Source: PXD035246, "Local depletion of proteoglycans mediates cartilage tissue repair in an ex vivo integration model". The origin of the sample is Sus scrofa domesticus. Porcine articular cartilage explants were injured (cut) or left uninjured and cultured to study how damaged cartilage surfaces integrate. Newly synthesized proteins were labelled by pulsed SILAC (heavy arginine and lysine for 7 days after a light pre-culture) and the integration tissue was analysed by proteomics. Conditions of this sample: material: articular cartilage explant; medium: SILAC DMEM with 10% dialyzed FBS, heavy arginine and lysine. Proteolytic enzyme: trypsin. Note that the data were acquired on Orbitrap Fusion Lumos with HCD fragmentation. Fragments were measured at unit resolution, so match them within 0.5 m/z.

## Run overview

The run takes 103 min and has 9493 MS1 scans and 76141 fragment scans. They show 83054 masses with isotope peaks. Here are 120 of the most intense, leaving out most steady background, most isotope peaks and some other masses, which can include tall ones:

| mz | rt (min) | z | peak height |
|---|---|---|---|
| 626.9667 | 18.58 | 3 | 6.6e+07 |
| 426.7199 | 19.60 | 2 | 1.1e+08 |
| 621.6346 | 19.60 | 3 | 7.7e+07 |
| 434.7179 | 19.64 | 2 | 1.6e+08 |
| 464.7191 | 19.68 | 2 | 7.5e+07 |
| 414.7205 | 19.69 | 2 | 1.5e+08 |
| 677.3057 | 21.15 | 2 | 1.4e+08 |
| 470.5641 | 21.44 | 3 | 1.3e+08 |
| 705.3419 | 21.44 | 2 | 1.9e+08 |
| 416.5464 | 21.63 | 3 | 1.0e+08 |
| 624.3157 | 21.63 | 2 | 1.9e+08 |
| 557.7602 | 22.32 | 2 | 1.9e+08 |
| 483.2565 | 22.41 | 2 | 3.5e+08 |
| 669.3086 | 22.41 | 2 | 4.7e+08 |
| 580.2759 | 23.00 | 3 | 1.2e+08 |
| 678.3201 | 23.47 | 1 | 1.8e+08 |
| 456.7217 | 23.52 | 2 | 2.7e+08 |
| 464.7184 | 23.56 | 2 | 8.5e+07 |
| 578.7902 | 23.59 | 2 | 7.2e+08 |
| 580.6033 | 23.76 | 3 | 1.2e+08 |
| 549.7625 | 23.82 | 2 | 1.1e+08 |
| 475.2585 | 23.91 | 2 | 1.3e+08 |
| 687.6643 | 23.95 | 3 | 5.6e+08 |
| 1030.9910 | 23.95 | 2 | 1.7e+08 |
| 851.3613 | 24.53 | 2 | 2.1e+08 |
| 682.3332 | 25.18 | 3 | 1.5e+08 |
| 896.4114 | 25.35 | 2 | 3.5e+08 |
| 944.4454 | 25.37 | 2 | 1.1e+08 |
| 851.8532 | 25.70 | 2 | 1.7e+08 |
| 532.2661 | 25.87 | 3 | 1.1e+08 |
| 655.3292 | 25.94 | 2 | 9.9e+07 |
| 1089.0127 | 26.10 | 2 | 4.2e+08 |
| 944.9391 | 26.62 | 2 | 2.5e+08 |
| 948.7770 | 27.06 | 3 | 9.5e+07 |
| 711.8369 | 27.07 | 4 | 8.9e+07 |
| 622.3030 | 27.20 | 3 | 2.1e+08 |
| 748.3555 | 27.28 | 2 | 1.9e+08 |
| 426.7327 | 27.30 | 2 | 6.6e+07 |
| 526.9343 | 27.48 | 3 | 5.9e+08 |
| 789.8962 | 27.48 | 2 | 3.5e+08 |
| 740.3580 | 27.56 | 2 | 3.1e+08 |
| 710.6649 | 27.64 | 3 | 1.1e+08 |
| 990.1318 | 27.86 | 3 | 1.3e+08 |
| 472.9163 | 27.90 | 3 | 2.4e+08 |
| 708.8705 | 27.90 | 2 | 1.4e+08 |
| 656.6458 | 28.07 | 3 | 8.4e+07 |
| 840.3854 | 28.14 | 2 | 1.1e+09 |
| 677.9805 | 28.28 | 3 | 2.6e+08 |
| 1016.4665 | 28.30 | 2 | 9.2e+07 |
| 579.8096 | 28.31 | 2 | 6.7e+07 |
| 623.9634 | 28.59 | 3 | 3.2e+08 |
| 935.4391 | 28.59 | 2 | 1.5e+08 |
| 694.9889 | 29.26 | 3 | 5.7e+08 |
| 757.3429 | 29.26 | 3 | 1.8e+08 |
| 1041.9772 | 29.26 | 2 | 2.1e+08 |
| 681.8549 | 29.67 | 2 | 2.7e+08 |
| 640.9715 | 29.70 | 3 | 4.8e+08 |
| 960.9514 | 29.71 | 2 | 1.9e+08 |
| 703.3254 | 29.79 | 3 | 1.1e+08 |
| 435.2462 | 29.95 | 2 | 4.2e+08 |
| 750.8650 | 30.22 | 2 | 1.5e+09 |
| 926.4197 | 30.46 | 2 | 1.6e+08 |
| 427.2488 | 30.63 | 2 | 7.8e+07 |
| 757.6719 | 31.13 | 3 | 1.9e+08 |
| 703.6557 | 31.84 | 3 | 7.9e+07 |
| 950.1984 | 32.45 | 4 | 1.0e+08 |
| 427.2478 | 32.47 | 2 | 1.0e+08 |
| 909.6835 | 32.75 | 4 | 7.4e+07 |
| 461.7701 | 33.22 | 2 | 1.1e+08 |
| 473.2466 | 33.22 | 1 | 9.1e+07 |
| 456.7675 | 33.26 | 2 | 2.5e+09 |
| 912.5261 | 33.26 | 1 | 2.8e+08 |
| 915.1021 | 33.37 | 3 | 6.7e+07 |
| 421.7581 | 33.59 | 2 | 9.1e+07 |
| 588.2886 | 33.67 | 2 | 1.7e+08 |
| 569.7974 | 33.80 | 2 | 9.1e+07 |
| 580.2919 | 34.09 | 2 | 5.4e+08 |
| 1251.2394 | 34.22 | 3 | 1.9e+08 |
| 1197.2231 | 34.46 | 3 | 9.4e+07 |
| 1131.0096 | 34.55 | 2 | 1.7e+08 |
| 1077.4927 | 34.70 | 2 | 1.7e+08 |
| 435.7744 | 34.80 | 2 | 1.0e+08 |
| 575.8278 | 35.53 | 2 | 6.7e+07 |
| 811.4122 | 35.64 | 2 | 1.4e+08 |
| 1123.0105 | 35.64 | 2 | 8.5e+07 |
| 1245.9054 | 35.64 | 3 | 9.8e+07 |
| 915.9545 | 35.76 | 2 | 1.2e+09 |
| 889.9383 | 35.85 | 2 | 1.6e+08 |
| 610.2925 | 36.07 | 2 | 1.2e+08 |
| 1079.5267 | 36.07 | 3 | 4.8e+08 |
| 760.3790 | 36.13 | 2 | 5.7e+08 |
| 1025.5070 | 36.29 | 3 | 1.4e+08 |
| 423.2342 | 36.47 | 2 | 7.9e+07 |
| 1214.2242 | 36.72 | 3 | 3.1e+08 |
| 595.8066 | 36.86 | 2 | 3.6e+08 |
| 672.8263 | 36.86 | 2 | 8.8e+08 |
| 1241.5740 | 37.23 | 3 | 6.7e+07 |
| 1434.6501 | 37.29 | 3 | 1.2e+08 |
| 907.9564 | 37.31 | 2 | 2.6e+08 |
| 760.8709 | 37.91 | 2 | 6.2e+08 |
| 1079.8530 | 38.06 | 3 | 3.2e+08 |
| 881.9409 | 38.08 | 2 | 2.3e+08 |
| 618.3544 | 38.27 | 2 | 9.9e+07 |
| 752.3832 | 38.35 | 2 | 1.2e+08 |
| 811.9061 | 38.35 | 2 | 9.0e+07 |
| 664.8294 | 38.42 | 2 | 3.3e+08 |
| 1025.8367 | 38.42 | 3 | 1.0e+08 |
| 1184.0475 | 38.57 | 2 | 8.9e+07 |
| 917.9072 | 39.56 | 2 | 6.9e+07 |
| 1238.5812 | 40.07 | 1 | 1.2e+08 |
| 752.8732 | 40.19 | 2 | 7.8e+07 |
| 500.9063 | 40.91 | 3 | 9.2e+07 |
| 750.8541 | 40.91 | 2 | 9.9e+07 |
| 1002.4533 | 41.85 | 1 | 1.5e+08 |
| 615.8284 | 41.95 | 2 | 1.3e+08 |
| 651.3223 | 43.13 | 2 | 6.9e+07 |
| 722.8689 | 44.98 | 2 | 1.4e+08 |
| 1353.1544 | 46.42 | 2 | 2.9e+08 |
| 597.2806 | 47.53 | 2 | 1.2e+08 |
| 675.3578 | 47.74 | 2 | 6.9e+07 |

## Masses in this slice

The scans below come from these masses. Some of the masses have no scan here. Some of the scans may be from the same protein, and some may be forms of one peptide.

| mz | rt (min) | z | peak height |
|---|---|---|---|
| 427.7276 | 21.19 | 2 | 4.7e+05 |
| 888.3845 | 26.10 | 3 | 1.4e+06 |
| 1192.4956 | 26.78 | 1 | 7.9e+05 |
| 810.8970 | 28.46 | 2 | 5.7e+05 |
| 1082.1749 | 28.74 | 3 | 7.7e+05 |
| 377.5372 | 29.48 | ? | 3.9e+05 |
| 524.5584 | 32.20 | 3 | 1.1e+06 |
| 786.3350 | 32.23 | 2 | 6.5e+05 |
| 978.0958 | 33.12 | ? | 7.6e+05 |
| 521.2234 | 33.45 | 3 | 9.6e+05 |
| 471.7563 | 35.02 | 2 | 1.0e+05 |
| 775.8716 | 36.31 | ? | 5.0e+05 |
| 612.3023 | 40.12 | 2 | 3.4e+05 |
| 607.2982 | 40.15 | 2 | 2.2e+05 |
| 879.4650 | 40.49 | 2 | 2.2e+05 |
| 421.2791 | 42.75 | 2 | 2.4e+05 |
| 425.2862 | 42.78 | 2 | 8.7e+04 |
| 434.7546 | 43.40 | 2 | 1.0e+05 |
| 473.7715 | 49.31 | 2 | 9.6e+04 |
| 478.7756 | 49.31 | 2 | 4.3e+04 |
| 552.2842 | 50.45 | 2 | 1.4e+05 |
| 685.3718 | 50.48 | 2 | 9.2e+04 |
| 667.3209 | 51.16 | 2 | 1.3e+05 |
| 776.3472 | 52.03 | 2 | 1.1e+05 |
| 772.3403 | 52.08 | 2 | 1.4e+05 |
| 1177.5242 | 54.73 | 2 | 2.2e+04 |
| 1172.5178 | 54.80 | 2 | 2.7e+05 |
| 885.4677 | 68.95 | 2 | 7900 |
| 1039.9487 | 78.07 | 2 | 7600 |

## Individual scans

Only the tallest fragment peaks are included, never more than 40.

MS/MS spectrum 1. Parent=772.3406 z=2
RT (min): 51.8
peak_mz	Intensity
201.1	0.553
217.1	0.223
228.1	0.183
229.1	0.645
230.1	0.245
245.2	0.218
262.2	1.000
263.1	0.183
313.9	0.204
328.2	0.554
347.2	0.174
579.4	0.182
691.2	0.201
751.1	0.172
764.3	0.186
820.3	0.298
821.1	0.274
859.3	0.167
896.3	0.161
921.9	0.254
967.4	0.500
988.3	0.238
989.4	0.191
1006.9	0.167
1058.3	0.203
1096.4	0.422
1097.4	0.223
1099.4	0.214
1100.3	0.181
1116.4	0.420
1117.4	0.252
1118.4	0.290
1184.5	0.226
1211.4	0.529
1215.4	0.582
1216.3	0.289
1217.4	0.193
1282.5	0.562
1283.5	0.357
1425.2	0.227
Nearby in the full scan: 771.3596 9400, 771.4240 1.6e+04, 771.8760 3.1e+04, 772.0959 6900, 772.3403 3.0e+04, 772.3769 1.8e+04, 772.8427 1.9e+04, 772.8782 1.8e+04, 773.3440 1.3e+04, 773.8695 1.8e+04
Ions assigned: 347.2 y3; 691.2 y6; 820.3 y7; 967.4 y8; 1096.4 y9; 1211.4 y10; 1282.5 y11; 262.2 b2; 245.2 b2-NH3; 1097.4 y9 M+1; 1283.5 y11 M+1
Best match: FNADEFENMVAEK
Match confidence: 99%
Protein: Large ribosomal subunit protein uL16 (RPL10, Q29195)

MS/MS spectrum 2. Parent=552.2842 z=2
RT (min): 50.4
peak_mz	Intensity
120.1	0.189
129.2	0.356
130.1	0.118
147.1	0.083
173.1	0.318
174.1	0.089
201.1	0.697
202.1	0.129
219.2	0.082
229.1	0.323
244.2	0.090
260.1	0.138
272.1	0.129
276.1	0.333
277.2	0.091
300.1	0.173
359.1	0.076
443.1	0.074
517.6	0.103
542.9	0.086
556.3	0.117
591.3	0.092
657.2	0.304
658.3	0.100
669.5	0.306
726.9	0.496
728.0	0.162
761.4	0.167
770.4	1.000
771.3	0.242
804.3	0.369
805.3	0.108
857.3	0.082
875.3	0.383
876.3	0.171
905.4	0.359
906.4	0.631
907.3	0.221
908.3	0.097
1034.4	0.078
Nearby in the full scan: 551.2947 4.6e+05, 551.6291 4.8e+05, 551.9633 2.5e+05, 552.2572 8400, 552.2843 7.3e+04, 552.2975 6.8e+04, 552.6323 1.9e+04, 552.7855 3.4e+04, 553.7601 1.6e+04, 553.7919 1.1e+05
Ions assigned: 443.1 y3; 556.3 y4; 657.2 y5; 804.3 y6; 875.3 y7; 229.1 b2; 300.1 b3; 201.1 a2; 272.1 a3; 120.1 F immonium; 658.3 y5 M+1; 805.3 y6 M+1; 876.3 y7 M+1
Best match: DLAFTLEER(+10)
Match confidence: 99%
Protein: NADP-dependent malic enzyme (ME1, Q29558)

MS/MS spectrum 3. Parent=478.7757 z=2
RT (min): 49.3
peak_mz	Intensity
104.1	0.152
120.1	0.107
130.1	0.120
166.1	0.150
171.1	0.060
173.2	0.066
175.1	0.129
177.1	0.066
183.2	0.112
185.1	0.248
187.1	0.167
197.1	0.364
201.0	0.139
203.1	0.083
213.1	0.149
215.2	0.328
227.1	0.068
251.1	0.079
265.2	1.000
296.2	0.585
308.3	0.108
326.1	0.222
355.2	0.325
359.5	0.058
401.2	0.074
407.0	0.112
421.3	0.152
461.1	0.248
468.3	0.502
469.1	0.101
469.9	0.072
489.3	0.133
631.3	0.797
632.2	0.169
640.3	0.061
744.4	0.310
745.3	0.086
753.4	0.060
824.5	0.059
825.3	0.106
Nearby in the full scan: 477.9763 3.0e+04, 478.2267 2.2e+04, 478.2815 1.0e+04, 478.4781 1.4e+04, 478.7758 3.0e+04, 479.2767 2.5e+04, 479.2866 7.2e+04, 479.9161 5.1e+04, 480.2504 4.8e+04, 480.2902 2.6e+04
Ions assigned: 355.2 y3; 468.3 y4; 631.3 y5; 744.4 y6; 421.3 y7++; 213.1 b2; 326.1 b3; 489.3 b4; 824.5 y7-NH3; 185.1 y1 or a2; 469.1 y4 M+1; 632.2 y5 M+1; 745.3 y6 M+1
Best match: DPLYIGLR(+10)
Match confidence: 99%
Protein: NADP-dependent malic enzyme (ME1, Q29558)

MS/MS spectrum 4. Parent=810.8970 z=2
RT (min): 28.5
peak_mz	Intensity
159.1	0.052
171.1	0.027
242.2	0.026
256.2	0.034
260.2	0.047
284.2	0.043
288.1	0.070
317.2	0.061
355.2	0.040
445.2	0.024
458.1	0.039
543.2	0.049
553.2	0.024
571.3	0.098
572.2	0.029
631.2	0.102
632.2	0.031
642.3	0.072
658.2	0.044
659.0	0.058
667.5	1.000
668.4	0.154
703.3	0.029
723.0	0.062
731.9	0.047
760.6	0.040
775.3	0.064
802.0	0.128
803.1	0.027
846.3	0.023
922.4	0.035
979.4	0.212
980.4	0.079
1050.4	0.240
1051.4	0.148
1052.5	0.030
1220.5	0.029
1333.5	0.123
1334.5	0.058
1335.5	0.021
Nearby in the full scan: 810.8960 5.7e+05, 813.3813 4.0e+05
Ions assigned: 288.1 y2; 979.4 y8; 1050.4 y9; 571.3 b5; 642.3 b6; 1220.5 b11; 1333.5 b12; 667.5 y11-H2O++; 553.2 b5-H2O; 242.2 a3; 543.2 a5; 802.0 precursor-H2O++; 159.1 W immonium; 572.2 b5 M+1; 980.4 y8 M+1; 1051.4 y9 M+1
Best match: VGLDWAC(cam)SMAEILR
Match confidence: 70%
Protein: Zinc finger ZZ-type and EF-hand domain containing 1 (A0A8D2C9C5), if the peptide is right

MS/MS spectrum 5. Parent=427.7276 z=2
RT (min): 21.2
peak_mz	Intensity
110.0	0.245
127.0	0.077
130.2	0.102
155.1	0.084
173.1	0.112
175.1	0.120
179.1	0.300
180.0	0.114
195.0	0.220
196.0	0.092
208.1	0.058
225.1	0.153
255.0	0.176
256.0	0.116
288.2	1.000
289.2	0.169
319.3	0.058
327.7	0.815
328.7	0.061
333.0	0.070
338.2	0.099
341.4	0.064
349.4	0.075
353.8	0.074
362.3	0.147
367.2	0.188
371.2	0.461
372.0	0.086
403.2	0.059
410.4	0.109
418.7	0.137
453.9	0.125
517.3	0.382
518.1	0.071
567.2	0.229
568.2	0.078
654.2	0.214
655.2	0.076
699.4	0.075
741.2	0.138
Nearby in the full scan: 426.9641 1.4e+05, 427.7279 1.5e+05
Ions assigned: 155.1 y1; 567.2 y4; 654.2 y5; 327.7 y5++; 288.2 b3; 367.2 b4-H2O; 173.1 a2; 418.7 precursor-H2O++; 568.2 y4 M+1; 655.2 y5 M+1
Best match: SISPEWK(+8)
Match confidence: 35%
Protein: Unconventional myosin-Ic (A0A480XYS9), if the peptide is right

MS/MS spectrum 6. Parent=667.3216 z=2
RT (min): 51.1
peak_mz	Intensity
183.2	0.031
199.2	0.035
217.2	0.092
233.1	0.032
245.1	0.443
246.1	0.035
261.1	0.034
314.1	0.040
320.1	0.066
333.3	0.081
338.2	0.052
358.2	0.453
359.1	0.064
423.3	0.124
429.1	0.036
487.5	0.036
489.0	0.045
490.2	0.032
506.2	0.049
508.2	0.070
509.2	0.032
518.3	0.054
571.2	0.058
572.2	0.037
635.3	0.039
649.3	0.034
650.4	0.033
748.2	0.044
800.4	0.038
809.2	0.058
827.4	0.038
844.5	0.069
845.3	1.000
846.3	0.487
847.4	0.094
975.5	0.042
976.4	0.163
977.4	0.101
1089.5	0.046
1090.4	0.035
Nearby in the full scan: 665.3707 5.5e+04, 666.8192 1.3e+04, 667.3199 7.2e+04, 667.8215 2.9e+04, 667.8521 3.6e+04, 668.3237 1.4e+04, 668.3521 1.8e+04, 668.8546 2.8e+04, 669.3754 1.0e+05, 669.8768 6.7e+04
Ions assigned: 506.2 y4; 635.3 y5; 748.2 y6; 845.3 y7; 423.3 y7++; 976.4 y8; 1089.5 y9; 245.1 b2; 358.2 b3; 827.4 y7-H2O; 217.2 a2; 800.4 a7; 359.1 b3 M+1; 846.3 y7 M+1; 977.4 y8 M+1; 1090.4 y9 M+1
Best match: DELMPLESAYR(+10)
Match confidence: 99%
Protein: Cartilage-associated protein (CRTAP, A0A287AMJ5)

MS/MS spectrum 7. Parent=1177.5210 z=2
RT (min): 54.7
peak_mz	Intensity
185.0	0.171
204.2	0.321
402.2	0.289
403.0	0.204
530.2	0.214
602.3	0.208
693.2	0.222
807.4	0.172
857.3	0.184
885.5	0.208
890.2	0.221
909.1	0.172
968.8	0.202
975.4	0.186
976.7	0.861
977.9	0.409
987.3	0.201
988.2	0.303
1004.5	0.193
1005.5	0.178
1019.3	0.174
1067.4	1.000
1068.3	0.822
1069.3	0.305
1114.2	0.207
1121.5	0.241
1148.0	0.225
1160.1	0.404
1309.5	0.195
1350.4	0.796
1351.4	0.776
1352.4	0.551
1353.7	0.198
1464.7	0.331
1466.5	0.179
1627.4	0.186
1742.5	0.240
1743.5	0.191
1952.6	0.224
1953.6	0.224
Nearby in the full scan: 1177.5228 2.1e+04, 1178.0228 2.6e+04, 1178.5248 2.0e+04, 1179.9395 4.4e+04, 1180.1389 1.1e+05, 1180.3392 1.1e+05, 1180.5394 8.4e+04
Ions assigned: 185.0 y1; 402.2 y3; 530.2 y4; 693.2 y5; 807.4 y6; 1067.4 y8; 1350.4 y10; 1464.7 y11; 1627.4 y12; 976.7 y16++; 890.2 b8; 1004.5 b9; 1952.6 b16; 987.3 b9-NH3; 1068.3 y8 M+1; 1351.4 y10 M+1; 1953.6 b16 M+1
Best match: IC(cam)EPLGGYNPWPYNYQGC(cam)R(+10)
Match confidence: 99%
Protein: Leukocyte cell-derived chemotaxin 1 (A0A480JSH0)

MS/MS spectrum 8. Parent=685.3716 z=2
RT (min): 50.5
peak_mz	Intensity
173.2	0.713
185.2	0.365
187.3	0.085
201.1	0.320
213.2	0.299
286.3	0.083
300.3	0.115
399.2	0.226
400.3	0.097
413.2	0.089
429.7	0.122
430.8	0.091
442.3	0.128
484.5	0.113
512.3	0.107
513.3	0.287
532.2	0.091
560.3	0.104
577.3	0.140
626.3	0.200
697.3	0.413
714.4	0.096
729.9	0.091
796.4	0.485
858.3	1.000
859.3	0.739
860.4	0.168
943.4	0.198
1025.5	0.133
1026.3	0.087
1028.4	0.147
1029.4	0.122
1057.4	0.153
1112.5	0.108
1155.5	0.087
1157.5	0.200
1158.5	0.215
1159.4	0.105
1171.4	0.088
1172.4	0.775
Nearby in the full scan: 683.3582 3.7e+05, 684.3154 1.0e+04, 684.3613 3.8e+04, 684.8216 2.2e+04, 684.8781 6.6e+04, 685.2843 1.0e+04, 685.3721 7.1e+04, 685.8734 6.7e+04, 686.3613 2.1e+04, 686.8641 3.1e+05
Ions assigned: 858.3 y7; 429.7 y7++; 1028.4 y9; 1157.5 y10; 213.2 b2; 399.2 b4; 512.3 b5; 185.2 y1 or a2; 1029.4 y9 M+1
Best match: IVEGLPINDFSR(+10)
Match confidence: 85%
Protein: Malate dehydrogenase, cytoplasmic (MDH1, P11708)

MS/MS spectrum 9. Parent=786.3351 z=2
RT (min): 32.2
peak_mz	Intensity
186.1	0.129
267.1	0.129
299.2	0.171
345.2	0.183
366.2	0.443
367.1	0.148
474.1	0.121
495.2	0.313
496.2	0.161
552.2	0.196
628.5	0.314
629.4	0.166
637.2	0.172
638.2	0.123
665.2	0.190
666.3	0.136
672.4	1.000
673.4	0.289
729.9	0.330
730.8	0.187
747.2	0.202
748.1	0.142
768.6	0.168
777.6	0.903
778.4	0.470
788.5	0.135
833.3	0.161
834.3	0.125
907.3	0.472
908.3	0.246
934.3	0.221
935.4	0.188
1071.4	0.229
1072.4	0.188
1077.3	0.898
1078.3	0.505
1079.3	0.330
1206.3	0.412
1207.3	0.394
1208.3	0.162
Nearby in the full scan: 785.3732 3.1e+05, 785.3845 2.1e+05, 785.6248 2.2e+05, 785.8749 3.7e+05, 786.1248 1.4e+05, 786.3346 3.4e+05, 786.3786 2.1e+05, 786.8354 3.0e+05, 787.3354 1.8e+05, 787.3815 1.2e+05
Ions assigned: 345.2 y2; 474.1 y3; 747.2 y5; 907.3 y6; 1077.3 y8; 1206.3 y9; 672.4 y10++; 729.9 y11++; 366.2 b3; 495.2 b4; 552.2 b5; 665.2 b6; 637.2 a6; 777.6 precursor-H2O++; 367.1 b3 M+1; 908.3 y6 M+1; 1078.3 y8 M+1; 1207.3 y9 M+1
Best match: LDHEGIC(cam)C(cam)IEC(cam)R(+10)
Match confidence: 99%
Protein: Leukocyte cell-derived chemotaxin 1 (A0A480JSH0)

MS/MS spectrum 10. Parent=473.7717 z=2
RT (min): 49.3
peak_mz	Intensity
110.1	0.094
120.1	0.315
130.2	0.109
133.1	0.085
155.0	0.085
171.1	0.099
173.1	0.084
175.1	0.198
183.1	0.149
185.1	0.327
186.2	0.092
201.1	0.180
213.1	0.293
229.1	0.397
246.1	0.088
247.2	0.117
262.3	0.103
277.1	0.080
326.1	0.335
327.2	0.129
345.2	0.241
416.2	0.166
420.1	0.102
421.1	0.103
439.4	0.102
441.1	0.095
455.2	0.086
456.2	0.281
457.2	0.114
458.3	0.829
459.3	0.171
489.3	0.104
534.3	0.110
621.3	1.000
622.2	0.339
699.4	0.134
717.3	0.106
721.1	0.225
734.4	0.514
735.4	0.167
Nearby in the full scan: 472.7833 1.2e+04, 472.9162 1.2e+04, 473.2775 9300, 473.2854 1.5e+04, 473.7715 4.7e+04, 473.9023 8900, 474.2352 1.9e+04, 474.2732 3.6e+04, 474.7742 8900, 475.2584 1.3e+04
Relative to scan 3, the neutral mass is about 10.01 Da lighter. Shared peaks include that scan's b2, b3 and b4. Shifted by that mass, divided by the ion's charge: scan 3's y3 to 345.2, y4 to 458.3, y5 to 621.3, y6 to 734.4, y7++ to 416.2.
Ions assigned: 175.1 y1; 345.2 y3; 458.3 y4; 621.3 y5; 734.4 y6; 416.2 y7++; 213.1 b2; 326.1 b3; 489.3 b4; 185.1 a2; 459.3 y4 M+1; 622.2 y5 M+1; 735.4 y6 M+1
Best match: DPLYIGLR
Match confidence: 99%
Protein: NADP-dependent malic enzyme (ME1, Q29558)

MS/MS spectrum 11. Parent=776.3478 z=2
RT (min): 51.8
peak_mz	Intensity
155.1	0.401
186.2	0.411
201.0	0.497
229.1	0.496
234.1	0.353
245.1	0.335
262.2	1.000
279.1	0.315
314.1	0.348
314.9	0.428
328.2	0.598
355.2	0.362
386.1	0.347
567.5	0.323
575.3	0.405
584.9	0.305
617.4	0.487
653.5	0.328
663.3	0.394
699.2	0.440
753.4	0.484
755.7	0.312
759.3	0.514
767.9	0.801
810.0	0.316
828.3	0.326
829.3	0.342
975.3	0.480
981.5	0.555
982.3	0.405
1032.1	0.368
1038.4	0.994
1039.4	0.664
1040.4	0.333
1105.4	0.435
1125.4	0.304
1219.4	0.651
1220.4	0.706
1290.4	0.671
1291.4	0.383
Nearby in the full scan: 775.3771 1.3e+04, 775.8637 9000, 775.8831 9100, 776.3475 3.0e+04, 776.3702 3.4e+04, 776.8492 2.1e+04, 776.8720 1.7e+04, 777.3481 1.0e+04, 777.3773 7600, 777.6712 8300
Compared with scan 1, the neutral mass is about 8.01 Da heavier. The peaks in common include scan 1's b2. Moved by the same mass: scan 1's y3 to 355.2, y6 to 699.2, y7 to 828.3, y8 to 975.3, y10 to 1219.4.
Ions assigned: 155.1 y1; 355.2 y3; 699.2 y6; 828.3 y7; 975.3 y8; 1219.4 y10; 1290.4 y11; 262.2 b2; 234.1 a2; 1291.4 y11 M+1
Best match: FNADEFENMVAEK(+8)
Match confidence: 99%
Protein: Large ribosomal subunit protein uL16 (RPL10, Q29195)

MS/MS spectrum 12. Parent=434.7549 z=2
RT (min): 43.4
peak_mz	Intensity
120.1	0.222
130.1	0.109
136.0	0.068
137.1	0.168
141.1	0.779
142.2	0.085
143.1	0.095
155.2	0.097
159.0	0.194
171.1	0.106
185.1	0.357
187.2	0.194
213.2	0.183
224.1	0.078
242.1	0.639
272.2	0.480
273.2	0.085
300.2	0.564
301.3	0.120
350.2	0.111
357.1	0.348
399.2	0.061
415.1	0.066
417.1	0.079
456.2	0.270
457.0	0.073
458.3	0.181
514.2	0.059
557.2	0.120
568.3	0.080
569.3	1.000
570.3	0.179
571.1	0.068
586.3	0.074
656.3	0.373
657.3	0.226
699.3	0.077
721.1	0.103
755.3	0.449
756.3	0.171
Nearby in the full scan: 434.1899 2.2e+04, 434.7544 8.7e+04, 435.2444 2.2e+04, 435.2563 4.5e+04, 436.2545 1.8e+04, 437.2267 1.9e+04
Ions assigned: 155.2 y1; 242.1 y2; 357.1 y3; 456.2 y4; 569.3 y5; 755.3 y6; 300.2 b2; 137.1 y1-H2O; 224.1 y2-H2O; 272.2 a2; 159.0 W immonium; 570.3 y5 M+1; 756.3 y6 M+1
Best match: IWLVDSK(+8)
Match confidence: 99%
Protein: NADP-dependent malic enzyme (ME1, Q29558)

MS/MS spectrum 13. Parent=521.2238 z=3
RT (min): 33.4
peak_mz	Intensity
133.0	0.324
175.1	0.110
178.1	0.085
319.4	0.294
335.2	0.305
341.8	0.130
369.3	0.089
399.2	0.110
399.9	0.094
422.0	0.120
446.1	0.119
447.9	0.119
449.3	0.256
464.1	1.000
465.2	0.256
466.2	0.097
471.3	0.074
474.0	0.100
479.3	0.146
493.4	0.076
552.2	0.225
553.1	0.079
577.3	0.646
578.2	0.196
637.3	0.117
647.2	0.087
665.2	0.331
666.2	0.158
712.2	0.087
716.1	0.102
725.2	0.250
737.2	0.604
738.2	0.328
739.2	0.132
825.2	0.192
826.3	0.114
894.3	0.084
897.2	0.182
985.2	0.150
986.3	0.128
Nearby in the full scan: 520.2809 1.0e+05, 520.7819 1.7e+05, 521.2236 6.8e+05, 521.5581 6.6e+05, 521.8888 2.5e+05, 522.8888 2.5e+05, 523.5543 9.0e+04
Compared with scan 9, the neutral mass is about 10.01 Da lighter. Shared peaks include that scan's b5 and b6. Shifted by that mass, divided by the ion's charge: that scan's y2 to 335.2, y3 to 464.1, y5 to 737.2, y6 to 897.2, y11++ to 725.2.
Ions assigned: 175.1 y1; 335.2 y2; 464.1 y3; 577.3 y4; 737.2 y5; 369.3 y5++; 897.2 y6; 449.3 y6++; 725.2 y11++; 552.2 b5; 665.2 b6; 825.2 b7; 985.2 b8; 493.4 b8++; 446.1 y3-H2O; 647.2 b6-H2O; 465.2 y3 M+1; 553.1 b5 M+1; 578.2 y4 M+1; 666.2 b6 M+1; 738.2 y5 M+1; 826.3 b7 M+1
Best match: LDHEGIC(cam)C(cam)IEC(cam)R
Match confidence: 99%
Protein: Leukocyte cell-derived chemotaxin 1 (A0A480JSH0)

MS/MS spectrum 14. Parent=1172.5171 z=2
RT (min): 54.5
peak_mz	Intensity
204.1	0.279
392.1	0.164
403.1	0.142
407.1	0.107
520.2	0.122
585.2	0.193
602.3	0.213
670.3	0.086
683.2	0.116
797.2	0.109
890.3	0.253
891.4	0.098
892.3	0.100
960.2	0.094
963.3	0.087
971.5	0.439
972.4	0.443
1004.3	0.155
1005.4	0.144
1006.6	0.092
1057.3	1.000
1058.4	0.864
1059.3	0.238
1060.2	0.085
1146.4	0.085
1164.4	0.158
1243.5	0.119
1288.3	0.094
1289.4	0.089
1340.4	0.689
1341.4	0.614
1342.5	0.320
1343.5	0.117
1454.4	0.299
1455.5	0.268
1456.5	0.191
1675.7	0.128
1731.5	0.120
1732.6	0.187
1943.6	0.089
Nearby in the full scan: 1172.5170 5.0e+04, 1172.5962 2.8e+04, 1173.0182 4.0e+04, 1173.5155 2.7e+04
Compared with scan 7, this peptide measures about 10.01 Da lighter. The peaks in common include that scan's b8 and b9. Shifted by that mass: that scan's y3 to 392.1, y4 to 520.2, y5 to 683.2, y6 to 797.2, y8 to 1057.3.
Ions assigned: 392.1 y3; 520.2 y4; 683.2 y5; 797.2 y6; 960.2 y7; 1057.3 y8; 1243.5 y9; 1340.4 y10; 1454.4 y11; 1731.5 y14; 971.5 y16++; 403.1 b3; 670.3 b6; 890.3 b8; 1004.3 b9; 585.2 a5; 1164.4 precursor-NH3++; 891.4 b8 M+1; 1341.4 y10 M+1; 1455.5 y11 M+1
Best match: IC(cam)EPLGGYNPWPYNYQGC(cam)R
Match confidence: 99%
Protein: Leukocyte cell-derived chemotaxin 1 (A0A480JSH0)

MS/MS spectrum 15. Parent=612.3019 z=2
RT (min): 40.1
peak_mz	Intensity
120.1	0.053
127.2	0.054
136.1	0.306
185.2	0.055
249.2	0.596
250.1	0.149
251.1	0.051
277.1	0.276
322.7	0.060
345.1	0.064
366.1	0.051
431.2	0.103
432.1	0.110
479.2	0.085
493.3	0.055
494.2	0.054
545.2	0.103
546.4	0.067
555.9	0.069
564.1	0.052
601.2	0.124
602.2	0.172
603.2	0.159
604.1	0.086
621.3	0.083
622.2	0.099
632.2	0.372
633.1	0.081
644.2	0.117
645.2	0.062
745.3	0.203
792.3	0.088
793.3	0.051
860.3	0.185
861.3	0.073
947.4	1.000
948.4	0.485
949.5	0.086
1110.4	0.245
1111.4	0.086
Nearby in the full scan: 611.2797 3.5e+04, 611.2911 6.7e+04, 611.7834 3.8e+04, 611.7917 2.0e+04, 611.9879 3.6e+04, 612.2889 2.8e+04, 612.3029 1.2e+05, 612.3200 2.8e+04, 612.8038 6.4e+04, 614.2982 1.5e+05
Ions assigned: 185.2 y1; 345.1 y2; 545.2 y4; 632.2 y5; 745.3 y6; 860.3 y7; 947.4 y8; 1110.4 y9; 555.9 y9++; 277.1 b2; 479.2 b4; 249.2 a2; 136.1 Y immonium; 633.1 y5 M+1; 948.4 y8 M+1; 1111.4 y9 M+1
Best match: IYSDLSSIC(cam)R(+10)
Match confidence: 99%
Protein: Cysteine rich secretory protein LCCL domain containing 1 (CRISPLD1, F1RWK3)

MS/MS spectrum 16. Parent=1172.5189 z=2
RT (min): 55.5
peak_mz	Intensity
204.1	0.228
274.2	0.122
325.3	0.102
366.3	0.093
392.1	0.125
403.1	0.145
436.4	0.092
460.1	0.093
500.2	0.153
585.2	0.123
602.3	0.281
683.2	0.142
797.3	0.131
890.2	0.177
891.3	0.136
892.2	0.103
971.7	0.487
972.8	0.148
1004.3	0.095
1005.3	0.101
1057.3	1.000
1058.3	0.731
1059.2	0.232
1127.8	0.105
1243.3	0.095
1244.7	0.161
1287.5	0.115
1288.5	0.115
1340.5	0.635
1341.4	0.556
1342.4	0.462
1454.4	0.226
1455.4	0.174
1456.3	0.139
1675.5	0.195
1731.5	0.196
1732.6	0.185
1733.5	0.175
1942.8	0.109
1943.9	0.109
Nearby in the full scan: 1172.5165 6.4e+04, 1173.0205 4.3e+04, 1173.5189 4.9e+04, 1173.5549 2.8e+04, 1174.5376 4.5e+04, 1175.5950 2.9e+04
The same precursor as scan 14. The peaks in common include that scan's y5, y6, y8, y9, y10, y11, y14 and y16++.
Ions assigned: 392.1 y3; 683.2 y5; 797.3 y6; 1057.3 y8; 1243.3 y9; 1340.5 y10; 1454.4 y11; 1731.5 y14; 971.7 y16++; 274.2 b2; 403.1 b3; 500.2 b4; 890.2 b8; 1004.3 b9; 1287.5 b11; 585.2 a5; 1058.3 y8 M+1; 1288.5 b11 M+1; 1341.4 y10 M+1; 1455.4 y11 M+1; 1732.6 y14 M+1
Best match: IC(cam)EPLGGYNPWPYNYQGC(cam)R
Match confidence: 99%
Protein: Leukocyte cell-derived chemotaxin 1 (A0A480JSH0)

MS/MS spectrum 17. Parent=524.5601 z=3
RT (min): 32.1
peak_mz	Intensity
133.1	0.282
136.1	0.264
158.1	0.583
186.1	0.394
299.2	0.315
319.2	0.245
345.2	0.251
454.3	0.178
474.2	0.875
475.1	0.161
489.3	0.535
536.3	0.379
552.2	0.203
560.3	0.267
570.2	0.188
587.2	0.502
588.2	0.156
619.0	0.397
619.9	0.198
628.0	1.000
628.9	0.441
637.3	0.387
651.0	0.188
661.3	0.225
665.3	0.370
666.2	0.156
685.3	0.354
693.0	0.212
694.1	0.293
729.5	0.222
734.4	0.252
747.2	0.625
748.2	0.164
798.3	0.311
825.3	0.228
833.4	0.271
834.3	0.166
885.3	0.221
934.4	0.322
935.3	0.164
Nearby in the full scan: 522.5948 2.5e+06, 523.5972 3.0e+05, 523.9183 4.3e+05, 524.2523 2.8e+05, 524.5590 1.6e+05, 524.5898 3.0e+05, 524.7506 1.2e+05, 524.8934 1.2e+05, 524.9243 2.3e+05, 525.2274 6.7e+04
The same neutral mass as scan 9, in a different charge state and at about the same time. Recurring here: scan 9's b5, b6, y2, y3 and y5.
Ions assigned: 345.2 y2; 474.2 y3; 587.2 y4; 747.2 y5; 454.3 y6++; 552.2 b5; 665.3 b6; 825.3 b7; 694.1 b11++; 570.2 y4-NH3; 685.3 b11-H2O++; 475.1 y3 M+1; 588.2 y4 M+1; 666.2 b6 M+1; 748.2 y5 M+1
Best match: LDHEGIC(cam)C(cam)IEC(cam)R(+10)
Match confidence: 99%
Protein: Leukocyte cell-derived chemotaxin 1 (A0A480JSH0)

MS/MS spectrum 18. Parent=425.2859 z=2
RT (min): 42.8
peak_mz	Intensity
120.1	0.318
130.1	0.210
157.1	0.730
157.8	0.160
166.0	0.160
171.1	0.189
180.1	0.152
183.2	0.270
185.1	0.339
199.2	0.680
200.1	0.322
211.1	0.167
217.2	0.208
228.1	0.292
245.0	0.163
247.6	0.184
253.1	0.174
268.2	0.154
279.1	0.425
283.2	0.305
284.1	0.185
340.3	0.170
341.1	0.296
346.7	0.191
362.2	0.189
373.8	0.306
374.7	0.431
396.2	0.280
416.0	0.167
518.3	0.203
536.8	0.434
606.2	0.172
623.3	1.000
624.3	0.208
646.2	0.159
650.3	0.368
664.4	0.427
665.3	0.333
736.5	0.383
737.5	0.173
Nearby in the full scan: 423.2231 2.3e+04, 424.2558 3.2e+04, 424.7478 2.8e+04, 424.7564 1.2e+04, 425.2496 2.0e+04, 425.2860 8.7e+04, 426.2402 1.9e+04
Ions assigned: 283.2 y2; 396.2 y3; 623.3 y5; 736.5 y6; 341.1 b3; 606.2 y5-NH3; 199.2 a2; 624.3 y5 M+1; 737.5 y6 M+1
Best match: LLNLLQK(+8)
Match confidence: 98%
Protein: Sepiapterin reductase (SPR, A0A480ZCU6)

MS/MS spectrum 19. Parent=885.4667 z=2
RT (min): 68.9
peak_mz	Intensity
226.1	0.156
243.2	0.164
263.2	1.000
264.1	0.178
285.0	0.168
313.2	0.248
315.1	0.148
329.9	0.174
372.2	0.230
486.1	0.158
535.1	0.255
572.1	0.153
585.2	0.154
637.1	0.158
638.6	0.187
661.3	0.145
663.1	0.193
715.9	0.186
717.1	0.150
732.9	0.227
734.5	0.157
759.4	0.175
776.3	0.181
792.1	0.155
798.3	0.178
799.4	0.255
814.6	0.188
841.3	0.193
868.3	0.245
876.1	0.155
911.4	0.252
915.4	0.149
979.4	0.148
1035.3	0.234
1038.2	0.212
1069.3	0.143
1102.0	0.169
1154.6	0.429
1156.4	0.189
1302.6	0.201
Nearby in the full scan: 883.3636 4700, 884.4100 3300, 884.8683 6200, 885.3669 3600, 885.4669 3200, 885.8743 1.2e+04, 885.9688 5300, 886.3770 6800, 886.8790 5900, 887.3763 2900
Ions assigned: 798.3 y8; 911.4 y9; 1154.6 y11; 243.2 b2; 372.2 b3; 841.3 b7-H2O
Best match: LEEMINELAVAMTAVK(+8)
Match confidence: 80%
Protein: Transmembrane emp24 domain trafficking protein 2 (TMED2, A0A0B8RZZ5), if the peptide is right

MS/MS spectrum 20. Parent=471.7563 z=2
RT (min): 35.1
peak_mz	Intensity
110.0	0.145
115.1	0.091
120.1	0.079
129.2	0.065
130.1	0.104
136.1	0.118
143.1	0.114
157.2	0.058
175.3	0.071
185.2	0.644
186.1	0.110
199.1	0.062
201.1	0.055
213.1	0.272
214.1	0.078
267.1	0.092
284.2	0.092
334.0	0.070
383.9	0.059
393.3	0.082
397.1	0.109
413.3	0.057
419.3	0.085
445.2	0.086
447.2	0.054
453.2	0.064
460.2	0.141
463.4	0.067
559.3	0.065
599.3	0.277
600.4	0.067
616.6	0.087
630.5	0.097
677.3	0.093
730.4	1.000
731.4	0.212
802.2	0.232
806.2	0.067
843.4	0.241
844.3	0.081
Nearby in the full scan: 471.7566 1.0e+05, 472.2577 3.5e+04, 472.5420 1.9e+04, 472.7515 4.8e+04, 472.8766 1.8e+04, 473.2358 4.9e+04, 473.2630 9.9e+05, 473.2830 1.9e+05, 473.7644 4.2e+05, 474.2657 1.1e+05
Ions assigned: 284.2 y2; 397.1 y3; 599.3 y5; 730.4 y6; 843.4 y7; 213.1 b2; 267.1 y2-NH3; 185.2 a2; 600.4 y5 M+1; 731.4 y6 M+1; 844.3 y7 M+1
Best match: VLMSDIEK(+8)
Match confidence: 99%
Protein: NADP-dependent malic enzyme (ME1, Q29558)

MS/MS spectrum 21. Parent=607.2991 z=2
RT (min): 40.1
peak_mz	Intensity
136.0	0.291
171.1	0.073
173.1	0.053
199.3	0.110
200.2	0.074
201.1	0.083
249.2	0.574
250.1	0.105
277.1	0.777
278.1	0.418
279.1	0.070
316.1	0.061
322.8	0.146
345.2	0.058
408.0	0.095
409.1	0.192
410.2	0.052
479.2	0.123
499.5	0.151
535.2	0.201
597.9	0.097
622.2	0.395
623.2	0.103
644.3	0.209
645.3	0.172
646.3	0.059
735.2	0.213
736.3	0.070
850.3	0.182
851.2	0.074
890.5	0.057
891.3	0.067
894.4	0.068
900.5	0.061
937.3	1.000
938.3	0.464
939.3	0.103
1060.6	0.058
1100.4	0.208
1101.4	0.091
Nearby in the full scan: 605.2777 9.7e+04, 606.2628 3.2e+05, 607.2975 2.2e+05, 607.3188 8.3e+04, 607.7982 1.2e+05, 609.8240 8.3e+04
Relative to scan 15, the neutral mass is about 10.01 Da lighter. The peaks in common include that scan's b2 and b4. Shifted by that mass: that scan's y4 to 535.2, y5 to 622.2, y6 to 735.2, y7 to 850.3, y8 to 937.3.
Ions assigned: 535.2 y4; 622.2 y5; 735.2 y6; 850.3 y7; 937.3 y8; 1100.4 y9; 277.1 b2; 479.2 b4; 249.2 a2; 136.0 Y immonium; 623.2 y5 M+1; 736.3 y6 M+1; 851.2 y7 M+1; 938.3 y8 M+1; 1101.4 y9 M+1
Best match: IYSDLSSIC(cam)R
Match confidence: 99%
Protein: Cysteine rich secretory protein LCCL domain containing 1 (CRISPLD1, F1RWK3)

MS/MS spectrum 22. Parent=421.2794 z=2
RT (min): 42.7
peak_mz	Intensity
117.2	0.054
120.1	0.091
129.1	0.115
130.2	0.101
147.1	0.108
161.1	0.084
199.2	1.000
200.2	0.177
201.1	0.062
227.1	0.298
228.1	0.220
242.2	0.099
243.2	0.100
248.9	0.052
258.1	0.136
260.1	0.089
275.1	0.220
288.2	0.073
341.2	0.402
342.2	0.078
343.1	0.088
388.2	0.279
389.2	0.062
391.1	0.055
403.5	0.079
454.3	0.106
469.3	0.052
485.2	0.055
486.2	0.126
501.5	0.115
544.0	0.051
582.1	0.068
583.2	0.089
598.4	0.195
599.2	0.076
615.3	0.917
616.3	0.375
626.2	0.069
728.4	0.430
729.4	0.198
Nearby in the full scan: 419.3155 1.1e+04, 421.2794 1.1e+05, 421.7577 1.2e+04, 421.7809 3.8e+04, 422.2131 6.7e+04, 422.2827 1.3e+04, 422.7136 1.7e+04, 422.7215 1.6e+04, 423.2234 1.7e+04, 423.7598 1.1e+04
Against scan 18, this peptide measures about 8.01 Da lighter. Recurring here: that scan's b3. Shifted by that mass: that scan's y2 to 275.1, y3 to 388.2, y5 to 615.3, y6 to 728.4.
Ions assigned: 147.1 y1; 275.1 y2; 388.2 y3; 615.3 y5; 728.4 y6; 227.1 b2; 341.2 b3; 454.3 b4; 129.1 y1-H2O; 258.1 y2-NH3; 598.4 y5-NH3; 199.2 a2; 389.2 y3 M+1; 616.3 y5 M+1; 729.4 y6 M+1
Best match: LLNLLQK
Match confidence: 95%
Protein: Sepiapterin reductase (SPR, A0A480ZCU6)

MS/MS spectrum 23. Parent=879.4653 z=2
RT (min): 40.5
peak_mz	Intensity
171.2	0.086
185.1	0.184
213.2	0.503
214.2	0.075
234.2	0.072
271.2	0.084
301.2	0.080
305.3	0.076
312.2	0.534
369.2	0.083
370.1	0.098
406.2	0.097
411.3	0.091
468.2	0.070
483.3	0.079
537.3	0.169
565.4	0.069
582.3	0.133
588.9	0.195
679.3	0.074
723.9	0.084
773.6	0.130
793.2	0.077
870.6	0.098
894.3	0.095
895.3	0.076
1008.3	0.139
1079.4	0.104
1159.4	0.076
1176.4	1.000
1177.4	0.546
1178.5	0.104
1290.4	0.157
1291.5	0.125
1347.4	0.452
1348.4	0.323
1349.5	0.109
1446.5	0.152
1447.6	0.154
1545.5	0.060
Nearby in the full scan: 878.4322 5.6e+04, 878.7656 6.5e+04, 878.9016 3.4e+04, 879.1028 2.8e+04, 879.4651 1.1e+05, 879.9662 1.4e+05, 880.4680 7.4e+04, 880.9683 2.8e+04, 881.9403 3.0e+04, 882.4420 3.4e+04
Ions assigned: 234.2 y2; 305.3 y3; 406.2 y4; 793.2 y7; 894.3 y8; 1008.3 y9; 1176.4 y11; 588.9 y11++; 1290.4 y12; 1347.4 y13; 1446.5 y14; 723.9 y14++; 1545.5 y15; 773.6 y15++; 213.2 b2; 312.2 b3; 411.3 b4; 468.2 b5; 582.3 b6; 1159.4 y11-NH3; 565.4 b6-NH3; 185.1 a2; 1079.4 y10 or b11; 870.6 precursor-H2O++; 1177.4 y11 M+1; 1291.5 y12 M+1; 1348.4 y13 M+1; 1447.6 y14 M+1
Best match: VIVVGNPANTNC(cam)LTASK
Match confidence: 99%
Protein: Malate dehydrogenase, cytoplasmic (MDH1, P11708)

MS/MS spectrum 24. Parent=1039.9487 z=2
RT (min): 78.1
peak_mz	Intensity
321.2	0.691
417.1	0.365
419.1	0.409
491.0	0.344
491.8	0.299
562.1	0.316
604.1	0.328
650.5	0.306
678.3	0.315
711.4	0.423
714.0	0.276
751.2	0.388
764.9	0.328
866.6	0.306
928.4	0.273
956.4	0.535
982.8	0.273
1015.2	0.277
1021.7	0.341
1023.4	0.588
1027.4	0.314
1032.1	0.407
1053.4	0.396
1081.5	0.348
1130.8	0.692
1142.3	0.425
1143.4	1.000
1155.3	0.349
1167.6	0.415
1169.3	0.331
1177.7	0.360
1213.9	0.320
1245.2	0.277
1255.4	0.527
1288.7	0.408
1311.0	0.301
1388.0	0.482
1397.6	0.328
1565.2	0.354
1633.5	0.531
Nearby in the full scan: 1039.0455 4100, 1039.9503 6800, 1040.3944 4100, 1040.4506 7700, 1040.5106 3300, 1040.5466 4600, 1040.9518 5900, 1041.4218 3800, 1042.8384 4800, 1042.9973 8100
Ions assigned: 321.2 y3; 491.0 y5; 751.2 y7; 1027.4 y9; 1142.3 y10; 1255.4 y11; 562.1 b5
Best match: GPEYDDFLDEFMEAVSSK
Match confidence: 90%
Protein: NADP-dependent malic enzyme (ME1, Q29558)

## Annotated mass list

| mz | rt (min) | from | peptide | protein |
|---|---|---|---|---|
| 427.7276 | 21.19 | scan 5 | SISPEWK(+8) (only a guess) | Unconventional myosin-Ic (A0A480XYS9), if the peptide is right |
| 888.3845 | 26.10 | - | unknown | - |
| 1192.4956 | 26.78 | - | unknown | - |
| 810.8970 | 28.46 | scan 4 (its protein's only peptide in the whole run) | VGLDWAC(cam)SMAEILR (uncertain) | Zinc finger ZZ-type and EF-hand domain containing 1 (A0A8D2C9C5), if the peptide is right (rests on one peptide) |
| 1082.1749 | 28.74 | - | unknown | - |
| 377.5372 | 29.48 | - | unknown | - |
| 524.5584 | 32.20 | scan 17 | LDHEGIC(cam)C(cam)IEC(cam)R(+10) | Leukocyte cell-derived chemotaxin 1 (A0A480JSH0) |
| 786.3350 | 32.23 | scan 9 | LDHEGIC(cam)C(cam)IEC(cam)R(+10) | Leukocyte cell-derived chemotaxin 1 (A0A480JSH0) |
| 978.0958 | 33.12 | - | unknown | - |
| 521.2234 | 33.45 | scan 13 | LDHEGIC(cam)C(cam)IEC(cam)R | Leukocyte cell-derived chemotaxin 1 (A0A480JSH0) |
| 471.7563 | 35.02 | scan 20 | VLMSDIEK(+8) | ME1 |
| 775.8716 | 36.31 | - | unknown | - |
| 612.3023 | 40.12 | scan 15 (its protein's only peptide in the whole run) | IYSDLSSIC(cam)R(+10) | CRISPLD1 (rests on one peptide) |
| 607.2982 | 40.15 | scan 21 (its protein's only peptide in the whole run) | IYSDLSSIC(cam)R | CRISPLD1 (rests on one peptide) |
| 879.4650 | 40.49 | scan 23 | VIVVGNPANTNC(cam)LTASK | MDH1 |
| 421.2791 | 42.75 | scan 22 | LLNLLQK | SPR |
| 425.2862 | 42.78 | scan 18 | LLNLLQK(+8) | SPR |
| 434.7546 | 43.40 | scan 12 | IWLVDSK(+8) | ME1 |
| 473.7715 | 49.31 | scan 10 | DPLYIGLR | ME1 |
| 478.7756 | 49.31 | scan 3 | DPLYIGLR(+10) | ME1 |
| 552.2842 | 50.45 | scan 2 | DLAFTLEER(+10) | ME1 |
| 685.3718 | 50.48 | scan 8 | IVEGLPINDFSR(+10) | MDH1 |
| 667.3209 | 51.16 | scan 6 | DELMPLESAYR(+10) | CRTAP |
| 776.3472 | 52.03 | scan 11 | FNADEFENMVAEK(+8) | RPL10 |
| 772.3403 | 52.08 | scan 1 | FNADEFENMVAEK | RPL10 |
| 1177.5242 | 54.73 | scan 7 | IC(cam)EPLGGYNPWPYNYQGC(cam)R(+10) | Leukocyte cell-derived chemotaxin 1 (A0A480JSH0) |
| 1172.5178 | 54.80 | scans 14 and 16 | IC(cam)EPLGGYNPWPYNYQGC(cam)R | Leukocyte cell-derived chemotaxin 1 (A0A480JSH0) |
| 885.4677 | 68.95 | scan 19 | LEEMINELAVAMTAVK(+8) (uncertain) | TMED2, if the peptide is right |
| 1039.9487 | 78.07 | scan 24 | GPEYDDFLDEFMEAVSSK | ME1 |

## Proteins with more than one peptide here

- Scans 2, 3, 10, 12, 20 and 24: 5 peptides of NADP-dependent malic enzyme (ME1, Q29558). These scans cover residues 13-21, 75-82, 191-198, 204-221 and 317-323 of its 557 residues.
- Scans 7, 9, 13, 14, 16 and 17: 2 peptides of Leukocyte cell-derived chemotaxin 1 (A0A480JSH0). These scans cover residues 304-315 and 324-342 of its 362 residues.
- Scans 8 and 23: 2 peptides of Malate dehydrogenase, cytoplasmic (MDH1, P11708). These scans cover residues 126-142 and 299-310 of its 334 residues.